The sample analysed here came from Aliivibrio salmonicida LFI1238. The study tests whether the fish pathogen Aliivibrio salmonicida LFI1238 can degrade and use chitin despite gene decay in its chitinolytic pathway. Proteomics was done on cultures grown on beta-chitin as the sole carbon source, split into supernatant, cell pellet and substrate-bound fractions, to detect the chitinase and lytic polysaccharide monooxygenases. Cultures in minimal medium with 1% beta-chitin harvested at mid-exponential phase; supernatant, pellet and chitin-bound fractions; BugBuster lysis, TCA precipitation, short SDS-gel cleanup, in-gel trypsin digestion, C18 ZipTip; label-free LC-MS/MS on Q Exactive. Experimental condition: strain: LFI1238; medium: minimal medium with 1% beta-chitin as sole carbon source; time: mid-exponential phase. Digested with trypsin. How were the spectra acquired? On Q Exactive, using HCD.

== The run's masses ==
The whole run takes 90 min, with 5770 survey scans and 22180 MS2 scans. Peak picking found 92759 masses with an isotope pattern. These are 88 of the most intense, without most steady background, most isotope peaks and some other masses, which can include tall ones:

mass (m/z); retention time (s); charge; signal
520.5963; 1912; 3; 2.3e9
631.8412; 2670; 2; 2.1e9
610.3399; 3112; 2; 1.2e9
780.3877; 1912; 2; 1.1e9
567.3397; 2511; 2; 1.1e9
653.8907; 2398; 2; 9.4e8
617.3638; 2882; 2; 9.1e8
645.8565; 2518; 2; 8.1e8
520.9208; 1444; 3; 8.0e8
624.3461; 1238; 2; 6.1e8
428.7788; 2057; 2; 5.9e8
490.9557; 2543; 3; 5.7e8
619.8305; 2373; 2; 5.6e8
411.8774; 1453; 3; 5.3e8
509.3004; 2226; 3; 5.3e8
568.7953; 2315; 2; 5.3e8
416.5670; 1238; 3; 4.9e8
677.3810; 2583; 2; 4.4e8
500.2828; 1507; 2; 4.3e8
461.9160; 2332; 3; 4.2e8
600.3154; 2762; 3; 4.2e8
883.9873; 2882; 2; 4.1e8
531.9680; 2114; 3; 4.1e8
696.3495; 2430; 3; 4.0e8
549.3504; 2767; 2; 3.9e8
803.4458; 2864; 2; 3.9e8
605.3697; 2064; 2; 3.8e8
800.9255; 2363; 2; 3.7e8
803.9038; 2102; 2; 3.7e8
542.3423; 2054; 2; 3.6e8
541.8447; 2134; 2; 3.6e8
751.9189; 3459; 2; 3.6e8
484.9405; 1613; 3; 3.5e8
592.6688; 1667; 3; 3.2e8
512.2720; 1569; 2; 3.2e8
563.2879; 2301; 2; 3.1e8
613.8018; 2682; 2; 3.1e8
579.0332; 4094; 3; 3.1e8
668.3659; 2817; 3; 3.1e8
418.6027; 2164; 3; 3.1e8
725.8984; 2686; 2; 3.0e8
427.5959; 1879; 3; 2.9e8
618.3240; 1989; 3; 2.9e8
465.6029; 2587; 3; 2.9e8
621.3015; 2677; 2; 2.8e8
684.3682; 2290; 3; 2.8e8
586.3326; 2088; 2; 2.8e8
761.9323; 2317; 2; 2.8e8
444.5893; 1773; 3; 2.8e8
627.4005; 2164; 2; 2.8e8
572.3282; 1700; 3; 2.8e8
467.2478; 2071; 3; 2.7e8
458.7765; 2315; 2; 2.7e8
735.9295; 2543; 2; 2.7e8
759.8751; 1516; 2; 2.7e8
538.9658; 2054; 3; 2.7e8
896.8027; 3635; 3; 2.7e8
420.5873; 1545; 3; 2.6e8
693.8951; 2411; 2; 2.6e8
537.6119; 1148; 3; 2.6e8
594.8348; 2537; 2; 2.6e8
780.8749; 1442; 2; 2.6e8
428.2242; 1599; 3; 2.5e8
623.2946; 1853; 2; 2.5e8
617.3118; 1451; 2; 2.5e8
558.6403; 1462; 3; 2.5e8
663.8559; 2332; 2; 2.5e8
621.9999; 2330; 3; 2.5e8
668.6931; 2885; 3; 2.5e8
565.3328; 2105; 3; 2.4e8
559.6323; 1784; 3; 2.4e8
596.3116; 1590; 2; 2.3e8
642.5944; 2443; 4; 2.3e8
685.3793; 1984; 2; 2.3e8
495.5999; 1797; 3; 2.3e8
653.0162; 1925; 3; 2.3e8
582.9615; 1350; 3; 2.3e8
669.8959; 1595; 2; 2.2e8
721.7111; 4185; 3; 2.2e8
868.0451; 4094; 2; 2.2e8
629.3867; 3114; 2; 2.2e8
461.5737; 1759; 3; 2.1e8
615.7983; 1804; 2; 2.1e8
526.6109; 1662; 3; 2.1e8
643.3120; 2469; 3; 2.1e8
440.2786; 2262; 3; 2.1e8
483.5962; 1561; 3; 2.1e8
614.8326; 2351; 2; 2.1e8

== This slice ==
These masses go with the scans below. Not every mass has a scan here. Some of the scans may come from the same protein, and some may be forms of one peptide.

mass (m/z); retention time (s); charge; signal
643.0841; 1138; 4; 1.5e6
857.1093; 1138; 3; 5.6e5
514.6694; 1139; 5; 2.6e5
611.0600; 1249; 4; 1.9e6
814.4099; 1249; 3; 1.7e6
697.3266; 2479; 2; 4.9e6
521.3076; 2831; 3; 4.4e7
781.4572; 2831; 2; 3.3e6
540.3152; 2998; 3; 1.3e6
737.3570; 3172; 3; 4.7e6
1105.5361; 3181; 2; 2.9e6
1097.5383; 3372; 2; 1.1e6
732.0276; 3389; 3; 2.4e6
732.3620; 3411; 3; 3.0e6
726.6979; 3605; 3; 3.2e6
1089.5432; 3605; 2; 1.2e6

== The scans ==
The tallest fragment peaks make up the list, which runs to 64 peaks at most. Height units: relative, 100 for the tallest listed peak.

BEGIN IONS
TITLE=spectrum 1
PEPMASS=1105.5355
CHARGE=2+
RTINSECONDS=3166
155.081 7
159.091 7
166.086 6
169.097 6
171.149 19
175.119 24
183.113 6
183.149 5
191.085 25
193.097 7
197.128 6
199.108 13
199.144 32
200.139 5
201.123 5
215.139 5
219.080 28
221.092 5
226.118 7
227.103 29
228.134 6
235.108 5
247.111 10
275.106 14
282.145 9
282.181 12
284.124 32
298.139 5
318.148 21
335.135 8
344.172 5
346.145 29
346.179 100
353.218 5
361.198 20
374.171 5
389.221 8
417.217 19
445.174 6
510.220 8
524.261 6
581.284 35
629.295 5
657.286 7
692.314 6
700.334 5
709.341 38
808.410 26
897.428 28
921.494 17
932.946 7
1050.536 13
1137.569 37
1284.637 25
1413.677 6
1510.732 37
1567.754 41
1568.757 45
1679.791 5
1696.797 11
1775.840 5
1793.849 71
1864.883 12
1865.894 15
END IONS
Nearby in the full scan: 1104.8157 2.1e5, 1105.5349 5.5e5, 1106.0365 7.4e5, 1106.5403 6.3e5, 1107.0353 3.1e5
Likeliest peptide: VVM(ox)APEGPEFSELVQGYWR
How sure: 0.99
Protein: Aldo/keto reductase (VSAL_II0467, B6ER90)
Ion assignments: GP internal 155.081, W immonium 159.091, AP internal 169.097, a(2) 171.149, y(1) 175.119, M(ox)A-CO internal 191.085, GY-CO internal 193.097, PE-CO internal 199.108, b(2) 199.144, VQ-CO internal 200.139, M(ox)A internal 219.080, GY internal 221.092, PE internal 227.103, VQ internal 228.134, FS internal 235.108, VM(ox) internal 247.111, b(3)-CH4SO 282.181, PEG internal 284.124, APE internal 298.139, VM(ox)A internal 318.148, y(2)-NH3 344.172, b(3) 346.179, b(4)-CH4SO 353.218, y(2) 361.198, PEF internal 374.171, a(4) 389.221, b(4) 417.217, M(ox)APE internal 445.174, PEGPE internal 510.220, y(3) 524.261, y(4) 581.284, PEGPEF internal 657.286, y(5)-NH3 692.314, b(7) 700.334, y(5) 709.341, y(6) 808.410, y(15)²⁺ 897.428, y(7) 921.494, y(16)²⁺ 932.946, y(8) 1050.536, y(9) 1137.569, y(10) 1284.637, y(11) 1413.677, y(12) 1510.732, y(13) 1567.754, y(13) isotope 1568.757, y(14) 1696.797, y(15)-H2O 1775.840, y(15) 1793.849, y(16) 1864.883, y(16) isotope 1865.894

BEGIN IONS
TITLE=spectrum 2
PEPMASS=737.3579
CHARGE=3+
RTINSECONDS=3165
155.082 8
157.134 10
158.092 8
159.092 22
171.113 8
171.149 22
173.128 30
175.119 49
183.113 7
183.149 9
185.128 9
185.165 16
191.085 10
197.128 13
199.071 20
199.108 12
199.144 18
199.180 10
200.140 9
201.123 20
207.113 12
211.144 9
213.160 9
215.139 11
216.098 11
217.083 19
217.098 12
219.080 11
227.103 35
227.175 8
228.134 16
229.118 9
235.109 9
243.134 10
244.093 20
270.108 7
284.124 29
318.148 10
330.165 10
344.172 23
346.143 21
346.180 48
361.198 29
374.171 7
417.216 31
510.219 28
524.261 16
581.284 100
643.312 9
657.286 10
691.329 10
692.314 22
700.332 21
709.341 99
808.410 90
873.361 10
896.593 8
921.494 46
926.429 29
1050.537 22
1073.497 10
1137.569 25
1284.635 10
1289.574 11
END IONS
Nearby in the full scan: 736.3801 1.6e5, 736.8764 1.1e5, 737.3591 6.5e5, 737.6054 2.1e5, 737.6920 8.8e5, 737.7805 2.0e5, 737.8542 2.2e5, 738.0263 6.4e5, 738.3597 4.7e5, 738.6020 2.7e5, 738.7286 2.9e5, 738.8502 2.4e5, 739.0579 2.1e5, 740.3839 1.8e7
Same neutral mass as scan 1, in a different charge state and at about the same time. Shared peaks include that scan's y(3), y(4), y(5), y(6), y(7), y(8), y(9) and y(10).
Likeliest peptide: VVM(ox)APEGPEFSELVQGYWR
How sure: 0.99
Protein: Aldo/keto reductase (VSAL_II0467, B6ER90)
Ion assignments: GP internal 155.082, y(1)-NH3 158.092, W immonium 159.092, a(2) 171.149, y(1) 175.119, LV-CO internal 185.165, M(ox)A-CO internal 191.085, SE-H2O internal 199.071, PE-CO internal 199.108, b(2) 199.144, VQ-CO internal 200.140, FS-CO internal 207.113, LV internal 213.160, EL-CO internal 215.139, SE internal 217.083, FS-H2O internal 217.098, M(ox)A internal 219.080, PE internal 227.103, VQ internal 228.134, FS internal 235.109, EL internal 243.134, PEG internal 284.124, VM(ox)A internal 318.148, SEL internal 330.165, y(2)-NH3 344.172, b(3) 346.180, y(2) 361.198, PEF internal 374.171, b(4) 417.216, PEGPE internal 510.219, y(3) 524.261, y(4) 581.284, b(6) 643.312, PEGPEF internal 657.286, y(5)-NH3 692.314, b(7) 700.332, y(5) 709.341, y(6) 808.410, y(7) 921.494, b(9) 926.429, y(8) 1050.537, b(10) 1073.497, y(9) 1137.569, y(10) 1284.635, b(12) 1289.574

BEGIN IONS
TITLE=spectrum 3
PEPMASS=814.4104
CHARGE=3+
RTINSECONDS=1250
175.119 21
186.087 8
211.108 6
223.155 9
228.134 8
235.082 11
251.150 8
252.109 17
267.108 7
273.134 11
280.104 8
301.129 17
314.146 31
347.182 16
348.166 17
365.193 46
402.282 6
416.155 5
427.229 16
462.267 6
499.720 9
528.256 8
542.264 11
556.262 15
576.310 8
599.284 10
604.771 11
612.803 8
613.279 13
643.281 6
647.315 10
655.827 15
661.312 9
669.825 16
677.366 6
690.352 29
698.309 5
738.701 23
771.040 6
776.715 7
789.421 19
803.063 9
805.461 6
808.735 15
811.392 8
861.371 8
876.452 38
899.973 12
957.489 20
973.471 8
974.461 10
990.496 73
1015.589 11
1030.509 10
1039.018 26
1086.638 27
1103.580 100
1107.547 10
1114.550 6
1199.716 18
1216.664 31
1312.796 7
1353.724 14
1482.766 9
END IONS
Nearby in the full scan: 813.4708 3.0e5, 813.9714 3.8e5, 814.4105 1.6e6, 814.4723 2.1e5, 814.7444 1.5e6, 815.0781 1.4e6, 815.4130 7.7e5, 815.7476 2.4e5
Likeliest peptide: INHYDTSKEHILNSVNNSLSR
How sure: 0.99
Protein: Aldo/keto reductase (VSAL_II0467, B6ER90)
Ion assignments: y(1) 175.119, b(2)-NH3 211.108, HI-CO internal 223.155, b(2) 228.134, HI internal 251.150, NH internal 252.109, EH internal 267.108, HY-CO internal 273.134, HY internal 301.129, b(3)-H2O 347.182, b(3)-NH3 348.166, b(3) 365.193, HYD internal 416.155, y(4) 462.267, b(4) 528.256, y(5) 576.310, b(10)-NH3²⁺ 604.771, b(10)²⁺ 613.279, b(5) 643.281, b(11)-NH3²⁺ 661.312, b(11)²⁺ 669.825, y(12)²⁺ 677.366, y(6) 690.352, y(19)³⁺ 738.701, y(20)³⁺ 776.715, y(7) 789.421, precursor-NH3³⁺ 808.735, y(8) 876.452, y(16)²⁺ 899.973, y(17)²⁺ 957.489, y(9)-NH3 973.471, y(9) 990.496, y(18)-NH3²⁺ 1030.509, y(18)²⁺ 1039.018, y(10) 1103.580, y(19)²⁺ 1107.547, y(11) 1216.664, y(12) 1353.724, y(13) 1482.766

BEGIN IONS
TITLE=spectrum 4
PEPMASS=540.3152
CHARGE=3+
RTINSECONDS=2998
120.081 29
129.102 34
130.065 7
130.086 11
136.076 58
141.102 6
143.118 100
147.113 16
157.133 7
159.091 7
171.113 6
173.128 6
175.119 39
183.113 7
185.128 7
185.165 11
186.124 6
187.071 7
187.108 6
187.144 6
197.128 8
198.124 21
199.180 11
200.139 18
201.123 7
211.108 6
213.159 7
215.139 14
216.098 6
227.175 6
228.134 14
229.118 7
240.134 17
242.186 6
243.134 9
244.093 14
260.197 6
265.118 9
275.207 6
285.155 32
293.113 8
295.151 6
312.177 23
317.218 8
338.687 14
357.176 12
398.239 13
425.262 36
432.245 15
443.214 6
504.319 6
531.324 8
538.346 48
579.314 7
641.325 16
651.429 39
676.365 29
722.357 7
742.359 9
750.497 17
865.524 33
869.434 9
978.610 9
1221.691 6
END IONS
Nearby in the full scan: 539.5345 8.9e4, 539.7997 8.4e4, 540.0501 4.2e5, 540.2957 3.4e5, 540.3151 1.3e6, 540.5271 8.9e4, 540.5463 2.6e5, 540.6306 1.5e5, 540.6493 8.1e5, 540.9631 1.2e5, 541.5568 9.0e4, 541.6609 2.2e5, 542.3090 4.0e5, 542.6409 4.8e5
Likeliest peptide: (cam)-LNINEIDVLLIHR
How sure: 0.90
Protein: Aldo/keto reductase (VSAL_II0467, B6ER90)
Ion assignments: a(1) 143.118, b(1) 171.113, y(1) 175.119, VL-CO internal 185.165, LL-CO internal 199.180, NI-CO internal 200.139, ID-CO internal 201.123, VL internal 213.159, EI-CO internal 215.139, NE-CO internal 216.098, LL internal 227.175, NI internal 228.134, ID internal 229.118, EI internal 243.134, NE internal 244.093, b(2) 285.155, y(2)-NH3 295.151, y(2) 312.177, INE internal 357.176, b(3) 398.239, y(3) 425.262, y(4) 538.346, b(5) 641.325, y(5) 651.429, y(6) 750.497, y(7) 865.524, b(7) 869.434, y(8) 978.610, y(10) 1221.691

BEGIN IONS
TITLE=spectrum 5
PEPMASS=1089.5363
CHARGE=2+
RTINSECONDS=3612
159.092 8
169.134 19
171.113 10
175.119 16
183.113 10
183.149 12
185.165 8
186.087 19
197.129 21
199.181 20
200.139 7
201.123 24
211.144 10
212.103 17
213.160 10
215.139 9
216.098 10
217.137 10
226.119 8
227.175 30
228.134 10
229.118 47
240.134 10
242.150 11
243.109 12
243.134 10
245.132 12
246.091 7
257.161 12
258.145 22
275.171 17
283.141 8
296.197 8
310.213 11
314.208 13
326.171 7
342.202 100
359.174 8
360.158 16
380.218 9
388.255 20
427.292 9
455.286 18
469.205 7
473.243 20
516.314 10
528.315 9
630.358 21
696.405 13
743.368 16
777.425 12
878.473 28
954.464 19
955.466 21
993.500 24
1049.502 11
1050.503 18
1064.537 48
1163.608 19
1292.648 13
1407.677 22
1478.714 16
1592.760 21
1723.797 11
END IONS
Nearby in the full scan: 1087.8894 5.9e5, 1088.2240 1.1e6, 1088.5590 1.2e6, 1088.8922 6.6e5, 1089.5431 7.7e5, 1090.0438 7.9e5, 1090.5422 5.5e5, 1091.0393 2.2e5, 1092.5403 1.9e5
Likeliest peptide: LDILMNADEVADTFNQLQK
How sure: 0.90
Protein: Aldo/keto reductase (VSAL_II0467, B6ER90)
Ion assignments: VA internal 171.113, NA internal 186.087, IL-CO internal 199.181, a(2) 201.123, LM-CO internal 217.137, IL internal 227.175, b(2) 229.118, QL internal 242.150, NQ internal 243.109, LM internal 245.132, MN internal 246.091, y(2)-H2O 257.161, y(2)-NH3 258.145, y(2) 275.171, a(3) 314.208, b(3) 342.202, LMN internal 359.174, y(3) 388.255, a(4) 427.292, b(4) 455.286, DILM internal 473.243, y(4) 516.314, y(5) 630.358, y(6) 777.425, y(7) 878.473, y(8) 993.500, y(9) 1064.537, y(10) 1163.608, y(11) 1292.648, y(12) 1407.677, y(13) 1478.714, y(14) 1592.760, y(15) 1723.797

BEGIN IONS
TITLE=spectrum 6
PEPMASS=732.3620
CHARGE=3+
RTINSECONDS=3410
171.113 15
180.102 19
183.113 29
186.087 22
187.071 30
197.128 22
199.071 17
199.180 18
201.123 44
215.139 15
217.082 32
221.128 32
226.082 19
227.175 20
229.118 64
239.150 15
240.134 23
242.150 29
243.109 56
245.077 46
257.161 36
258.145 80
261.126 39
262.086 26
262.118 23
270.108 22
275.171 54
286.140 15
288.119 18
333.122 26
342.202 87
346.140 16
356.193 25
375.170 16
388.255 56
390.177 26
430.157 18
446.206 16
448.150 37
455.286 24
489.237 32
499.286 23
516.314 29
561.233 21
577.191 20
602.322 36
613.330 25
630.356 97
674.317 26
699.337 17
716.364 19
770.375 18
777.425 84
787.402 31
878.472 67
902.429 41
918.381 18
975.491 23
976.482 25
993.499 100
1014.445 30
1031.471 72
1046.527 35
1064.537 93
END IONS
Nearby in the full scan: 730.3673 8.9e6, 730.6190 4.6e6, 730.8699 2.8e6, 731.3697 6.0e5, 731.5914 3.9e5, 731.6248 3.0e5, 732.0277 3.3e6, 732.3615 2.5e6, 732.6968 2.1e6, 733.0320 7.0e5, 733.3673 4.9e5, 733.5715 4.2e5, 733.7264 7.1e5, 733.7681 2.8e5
Likeliest peptide: LDILM(ox)NADEVADTFNQLQK picked at isotope +1
How sure: 0.99
Protein: Aldo/keto reductase (VSAL_II0467, B6ER90)
Ion assignments: VA internal 171.113, NA internal 186.087, AD internal 187.071, DT-H2O internal 199.071, IL-CO internal 199.180, a(2) 201.123, DT internal 217.082, IL internal 227.175, b(2) 229.118, QL internal 242.150, NQ internal 243.109, DE internal 245.077, y(2)-H2O 257.161, y(2)-NH3 258.145, LM(ox) internal 261.126, M(ox)N internal 262.086, FN internal 262.118, ADT-H2O internal 270.108, y(2) 275.171, VAD internal 286.140, ADT internal 288.119, M(ox)NA internal 333.122, b(3) 342.202, NQL internal 356.193, LM(ox)N internal 375.170, y(3) 388.255, FNQ internal 390.177, NADE internal 430.157, LM(ox)NA internal 446.206, M(ox)NAD internal 448.150, b(4) 455.286, DILM(ox) internal 489.237, y(4)-NH3 499.286, y(4) 516.314, b(5) 602.322, y(5)-NH3 613.330, y(5) 630.356, b(6)-NH3 699.337, b(6) 716.364, b(7)-NH3 770.375, y(6) 777.425, b(7) 787.402, y(7) 878.472, b(8) 902.429, y(8)-H2O 975.491, y(8)-NH3 976.482, y(8) 993.499, b(9)-NH3 1014.445, b(9) 1031.471, y(9)-H2O 1046.527, y(9) 1064.537

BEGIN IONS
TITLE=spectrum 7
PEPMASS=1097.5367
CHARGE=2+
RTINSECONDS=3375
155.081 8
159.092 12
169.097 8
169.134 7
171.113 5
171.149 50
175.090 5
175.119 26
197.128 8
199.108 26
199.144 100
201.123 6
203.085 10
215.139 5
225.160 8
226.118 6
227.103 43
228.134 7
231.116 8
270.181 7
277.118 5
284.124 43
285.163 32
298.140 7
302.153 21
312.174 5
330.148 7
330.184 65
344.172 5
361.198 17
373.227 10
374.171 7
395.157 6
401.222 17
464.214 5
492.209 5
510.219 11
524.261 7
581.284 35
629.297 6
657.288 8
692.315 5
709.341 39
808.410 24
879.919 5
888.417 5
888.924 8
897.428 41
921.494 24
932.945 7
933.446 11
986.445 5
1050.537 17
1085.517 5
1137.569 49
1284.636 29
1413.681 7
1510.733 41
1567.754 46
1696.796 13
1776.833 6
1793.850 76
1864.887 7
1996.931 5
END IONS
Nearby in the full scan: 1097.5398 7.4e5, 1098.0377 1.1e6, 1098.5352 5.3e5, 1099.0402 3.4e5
Relative to scan 2, the neutral mass is about 15.99 Da lighter. Recurring here: scan 2's y(3), y(4), y(5), y(6), y(7), y(8), y(9) and y(10). Shifted by that mass: that scan's b(3) to 330.184, b(4) to 401.222.
Likeliest peptide: VVMAPEGPEFSELVQGYWR
How sure: 0.99
Protein: Aldo/keto reductase (VSAL_II0467, B6ER90)
Ion assignments: GP internal 155.081, W immonium 159.092, AP internal 169.097, a(2) 171.149, MA-CO internal 175.090, y(1) 175.119, PE-CO internal 199.108, b(2) 199.144, MA internal 203.085, PE internal 227.103, VQ internal 228.134, VM internal 231.116, EF internal 277.118, PEG internal 284.124, APE internal 298.140, VMA internal 302.153, b(3)-H2O 312.174, b(3) 330.184, y(2)-NH3 344.172, y(2) 361.198, a(4) 373.227, PEF internal 374.171, b(4) 401.222, PEGPE internal 510.219, y(3) 524.261, y(4) 581.284, PEGPEF internal 657.288, y(5)-NH3 692.315, y(5) 709.341, y(6) 808.410, y(15)-H2O²⁺ 888.417, y(15)-H2O²⁺ isotope 888.924, y(15)²⁺ 897.428, y(7) 921.494, y(16)²⁺ 932.945, y(16)²⁺ isotope 933.446, y(8) 1050.537, y(9) 1137.569, y(10) 1284.636, y(11) 1413.681, y(12) 1510.733, y(13) 1567.754, y(14) 1696.796, y(15)-NH3 1776.833, y(15) 1793.850, y(16) 1864.887

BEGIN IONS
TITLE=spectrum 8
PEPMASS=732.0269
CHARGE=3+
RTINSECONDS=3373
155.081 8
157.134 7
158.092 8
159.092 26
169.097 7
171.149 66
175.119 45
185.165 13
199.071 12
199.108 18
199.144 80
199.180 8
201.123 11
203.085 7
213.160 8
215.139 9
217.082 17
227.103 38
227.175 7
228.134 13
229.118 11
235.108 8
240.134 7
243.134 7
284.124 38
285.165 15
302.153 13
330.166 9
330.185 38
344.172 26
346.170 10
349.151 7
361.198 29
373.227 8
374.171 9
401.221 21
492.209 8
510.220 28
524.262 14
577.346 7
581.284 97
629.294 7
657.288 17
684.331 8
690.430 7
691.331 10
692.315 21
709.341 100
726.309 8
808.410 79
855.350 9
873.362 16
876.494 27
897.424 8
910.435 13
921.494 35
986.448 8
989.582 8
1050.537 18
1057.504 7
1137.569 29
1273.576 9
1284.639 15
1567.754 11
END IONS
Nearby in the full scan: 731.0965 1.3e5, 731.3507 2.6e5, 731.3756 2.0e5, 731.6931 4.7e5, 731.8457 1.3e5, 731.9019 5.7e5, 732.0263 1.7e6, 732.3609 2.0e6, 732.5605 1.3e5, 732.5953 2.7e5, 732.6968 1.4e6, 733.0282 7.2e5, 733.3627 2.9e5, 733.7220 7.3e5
Same neutral mass as scan 7, at another charge and at about the same time. Recurring here: that scan's y(5), y(6), y(7), y(8), y(9), y(10), y(13) and y(15)²⁺.
Likeliest peptide: VVMAPEGPEFSELVQGYWR
How sure: 0.99
Protein: Aldo/keto reductase (VSAL_II0467, B6ER90)
Ion assignments: GP internal 155.081, y(1)-NH3 158.092, W immonium 159.092, AP internal 169.097, a(2) 171.149, y(1) 175.119, LV-CO internal 185.165, SE-H2O internal 199.071, PE-CO internal 199.108, b(2) 199.144, MA internal 203.085, LV internal 213.160, EL-CO internal 215.139, SE internal 217.082, PE internal 227.103, VQ internal 228.134, FS internal 235.108, EL internal 243.134, PEG internal 284.124, VMA internal 302.153, SEL internal 330.166, b(3) 330.185, y(2)-NH3 344.172, QGY internal 349.151, y(2) 361.198, a(4) 373.227, PEF internal 374.171, b(4) 401.221, PEGPE internal 510.220, y(3) 524.262, y(4) 581.284, PEGPEF internal 657.288, y(5)-NH3 692.315, y(5) 709.341, y(6) 808.410, y(15)²⁺ 897.424, b(9) 910.435, y(7) 921.494, y(8) 1050.537, b(10) 1057.504, y(9) 1137.569, b(12) 1273.576, y(10) 1284.639, y(13) 1567.754

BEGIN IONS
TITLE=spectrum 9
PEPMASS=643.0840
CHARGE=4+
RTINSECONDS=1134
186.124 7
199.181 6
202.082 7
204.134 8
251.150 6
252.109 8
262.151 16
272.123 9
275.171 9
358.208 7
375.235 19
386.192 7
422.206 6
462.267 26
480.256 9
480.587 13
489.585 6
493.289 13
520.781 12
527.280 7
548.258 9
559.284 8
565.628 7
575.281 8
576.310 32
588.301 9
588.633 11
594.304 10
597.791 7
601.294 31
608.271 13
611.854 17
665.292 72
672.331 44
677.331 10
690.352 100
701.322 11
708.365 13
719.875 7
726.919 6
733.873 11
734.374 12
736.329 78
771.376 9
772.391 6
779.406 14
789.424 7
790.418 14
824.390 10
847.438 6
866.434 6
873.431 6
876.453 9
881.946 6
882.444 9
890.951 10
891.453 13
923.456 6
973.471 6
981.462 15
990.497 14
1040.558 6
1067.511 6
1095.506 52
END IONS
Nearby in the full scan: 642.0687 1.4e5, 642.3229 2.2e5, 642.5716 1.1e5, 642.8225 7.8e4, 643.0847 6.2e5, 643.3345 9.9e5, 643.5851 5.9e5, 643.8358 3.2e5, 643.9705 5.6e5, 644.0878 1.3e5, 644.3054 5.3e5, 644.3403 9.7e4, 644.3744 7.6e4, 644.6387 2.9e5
Relative to scan 3, this peptide measures about 128.10 Da heavier. Shared peaks include scan 3's y(4), y(5), y(6), y(7), y(8) and y(9). Shifted by that mass, divided by the ion's charge: that scan's b(3) to 493.289 (b(4) here), b(5) to 771.376 (b(6) here), b(10)²⁺ to 677.331 (b(11)²⁺ here), b(11)²⁺ to 733.873 (b(12)²⁺ here).
Likeliest peptide: KINHYDTSKEHILNSVNNSLSR
How sure: 0.99
Protein: Aldo/keto reductase (VSAL_II0467, B6ER90)
Ion assignments: NS internal 202.082, HI internal 251.150, NH internal 252.109, y(2) 262.151, y(3)-NH3 358.208, y(3) 375.235, b(6)²⁺ 386.192, y(4) 462.267, b(12)³⁺ 489.585, b(4) 493.289, b(13)³⁺ 527.280, y(5)-NH3 559.284, y(5) 576.310, b(15)³⁺ 594.304, b(11)²⁺ 677.331, y(6) 690.352, b(12)²⁺ 733.873, b(12)²⁺ isotope 734.374, b(6) 771.376, y(7)-NH3 772.391, y(7) 789.424, b(13)²⁺ 790.418, b(14)²⁺ 847.438, y(8) 876.453, b(15)-H2O²⁺ 881.946, b(15)-NH3²⁺ 882.444, b(15)²⁺ 890.951, y(16)-NH3²⁺ 891.453, y(9)-NH3 973.471, y(9) 990.497
Likely co-fragmented peptide: GDVVSHIASDNVAGGEM(ox)AGK, charge 3, m/z 643.97; its peaks: y(2) 204.134, b(3) 272.123, y(3) 275.171, y(4) 422.206, y(6) 608.271, y(7) 665.292, b(7) 708.365, y(8) 736.329, b(8) 779.406, b(9) 866.434, b(10) 981.462, b(11) 1095.506

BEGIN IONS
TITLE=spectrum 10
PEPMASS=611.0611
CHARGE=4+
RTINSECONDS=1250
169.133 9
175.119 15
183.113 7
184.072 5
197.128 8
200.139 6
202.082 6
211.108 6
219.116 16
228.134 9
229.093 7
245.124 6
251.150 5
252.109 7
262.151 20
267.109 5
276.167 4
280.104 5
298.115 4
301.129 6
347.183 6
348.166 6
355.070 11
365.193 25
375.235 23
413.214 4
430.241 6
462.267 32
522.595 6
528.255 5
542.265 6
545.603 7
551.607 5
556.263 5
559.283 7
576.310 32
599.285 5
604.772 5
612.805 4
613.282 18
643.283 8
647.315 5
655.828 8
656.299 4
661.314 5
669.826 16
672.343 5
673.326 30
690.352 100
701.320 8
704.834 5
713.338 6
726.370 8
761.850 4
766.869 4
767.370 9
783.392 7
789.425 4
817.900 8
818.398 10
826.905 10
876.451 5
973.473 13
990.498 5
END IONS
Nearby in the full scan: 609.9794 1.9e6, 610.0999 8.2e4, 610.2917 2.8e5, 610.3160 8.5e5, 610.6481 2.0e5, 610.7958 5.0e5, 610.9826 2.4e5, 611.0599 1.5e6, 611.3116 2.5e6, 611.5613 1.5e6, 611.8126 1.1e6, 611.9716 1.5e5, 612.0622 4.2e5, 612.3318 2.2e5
The same neutral mass as scan 3, at another charge and at about the same time. Shared peaks include that scan's b(11)²⁺, y(1), y(4), y(5), y(6), y(7), y(8) and y(9).
Likeliest peptide: INHYDTSKEHILNSVNNSLSR
How sure: 0.99
Protein: Aldo/keto reductase (VSAL_II0467, B6ER90)
Ion assignments: y(1) 175.119, NS-H2O internal 184.072, a(2) 200.139, NS internal 202.082, b(2)-NH3 211.108, b(2) 228.134, NN internal 229.093, y(2)-NH3 245.124, HI internal 251.150, NH internal 252.109, y(2) 262.151, EH internal 267.109, HY internal 301.129, b(3)-H2O 347.183, b(3)-NH3 348.166, b(3) 365.193, y(3) 375.235, y(4) 462.267, b(13)³⁺ 522.595, b(4) 528.255, b(14)³⁺ 551.607, y(5)-NH3 559.283, y(5) 576.310, b(10)-NH3²⁺ 604.772, b(10)²⁺ 613.282, b(5) 643.283, b(11)-NH3²⁺ 661.314, b(11)²⁺ 669.826, y(6)-H2O 672.343, y(6)-NH3 673.326, y(6) 690.352, b(12)²⁺ 726.370, b(13)²⁺ 783.392, y(7) 789.425, b(14)-H2O²⁺ 817.900, b(14)-NH3²⁺ 818.398, b(14)²⁺ 826.905, y(8) 876.451, y(9)-NH3 973.473, y(9) 990.498

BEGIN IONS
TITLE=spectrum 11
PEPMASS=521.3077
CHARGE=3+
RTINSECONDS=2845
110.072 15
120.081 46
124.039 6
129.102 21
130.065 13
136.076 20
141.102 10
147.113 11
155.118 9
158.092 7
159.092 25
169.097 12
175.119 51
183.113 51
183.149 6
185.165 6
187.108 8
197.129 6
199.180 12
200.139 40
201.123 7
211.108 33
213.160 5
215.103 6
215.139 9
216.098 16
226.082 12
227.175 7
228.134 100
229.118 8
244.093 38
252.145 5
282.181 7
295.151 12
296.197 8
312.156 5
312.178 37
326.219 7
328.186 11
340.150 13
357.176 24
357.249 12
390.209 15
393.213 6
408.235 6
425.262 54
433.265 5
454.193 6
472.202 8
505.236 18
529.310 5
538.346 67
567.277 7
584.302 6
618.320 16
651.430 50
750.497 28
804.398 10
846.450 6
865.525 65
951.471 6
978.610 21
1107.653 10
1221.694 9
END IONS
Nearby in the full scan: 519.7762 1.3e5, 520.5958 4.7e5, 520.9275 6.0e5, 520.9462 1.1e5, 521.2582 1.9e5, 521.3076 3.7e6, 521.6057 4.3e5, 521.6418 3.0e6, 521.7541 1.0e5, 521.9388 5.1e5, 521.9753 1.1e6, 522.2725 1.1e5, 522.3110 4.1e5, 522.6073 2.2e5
Relative to scan 4, the neutral mass is about 57.02 Da lighter. Shared peaks include that scan's y(2), y(3), y(4), y(5), y(6), y(7), y(8) and y(10). Moved by the same mass: scan 4's b(2) to 228.134, b(5) to 584.302.
Likeliest peptide: LNINEIDVLLIHR
How sure: 0.99
Protein: Aldo/keto reductase (VSAL_II0467, B6ER90)
Ion assignments: H immonium 110.072, y(1)-NH3 158.092, y(1) 175.119, VL-CO internal 185.165, DV-CO internal 187.108, LL-CO internal 199.180, a(2) 200.139, ID-CO internal 201.123, b(2)-NH3 211.108, VL internal 213.160, DV internal 215.103, NE-CO internal 216.098, NE-H2O internal 226.082, LL internal 227.175, b(2) 228.134, ID internal 229.118, NE internal 244.093, y(2)-NH3 295.151, y(2) 312.178, y(5)²⁺ 326.219, IDV internal 328.186, INE internal 357.176, y(3)-NH3 408.235, y(3) 425.262, y(7)²⁺ 433.265, NEID internal 472.202, y(4) 538.346, b(5)-NH3 567.277, b(5) 584.302, y(5) 651.430, y(6) 750.497, y(7) 865.525, y(8) 978.610, y(9) 1107.653, y(10) 1221.694

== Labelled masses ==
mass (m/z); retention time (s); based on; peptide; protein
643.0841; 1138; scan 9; KINHYDTSKEHILNSVNNSLSR; Aldo/keto reductase (B6ER90)
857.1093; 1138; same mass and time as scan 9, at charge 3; KINHYDTSKEHILNSVNNSLSR; Aldo/keto reductase (B6ER90)
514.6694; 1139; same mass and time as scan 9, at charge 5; KINHYDTSKEHILNSVNNSLSR; Aldo/keto reductase (B6ER90)
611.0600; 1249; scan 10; INHYDTSKEHILNSVNNSLSR; Aldo/keto reductase (B6ER90)
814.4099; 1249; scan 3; INHYDTSKEHILNSVNNSLSR; Aldo/keto reductase (B6ER90)
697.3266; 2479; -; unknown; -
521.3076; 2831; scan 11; LNINEIDVLLIHR; Aldo/keto reductase (B6ER90)
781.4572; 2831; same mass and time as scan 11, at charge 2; LNINEIDVLLIHR; Aldo/keto reductase (B6ER90)
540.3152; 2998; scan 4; (cam)-LNINEIDVLLIHR; Aldo/keto reductase (B6ER90)
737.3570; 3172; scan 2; VVM(ox)APEGPEFSELVQGYWR; Aldo/keto reductase (B6ER90)
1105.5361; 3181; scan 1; VVM(ox)APEGPEFSELVQGYWR; Aldo/keto reductase (B6ER90)
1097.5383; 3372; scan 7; VVMAPEGPEFSELVQGYWR; Aldo/keto reductase (B6ER90)
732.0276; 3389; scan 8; VVMAPEGPEFSELVQGYWR; Aldo/keto reductase (B6ER90)
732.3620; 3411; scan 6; LDILM(ox)NADEVADTFNQLQK picked at isotope +1; Aldo/keto reductase (B6ER90)
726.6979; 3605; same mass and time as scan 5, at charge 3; LDILMNADEVADTFNQLQK; Aldo/keto reductase (B6ER90)
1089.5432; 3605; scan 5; LDILMNADEVADTFNQLQK; Aldo/keto reductase (B6ER90)

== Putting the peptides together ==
- Scans 1, 2, 3, 4, 5, 6, 7, 8, 9, 10 and 11: 5 peptides of Aldo/keto reductase (VSAL_II0467, B6ER90). These scans cover residues 4-22 and 96-149 of its 301 residues.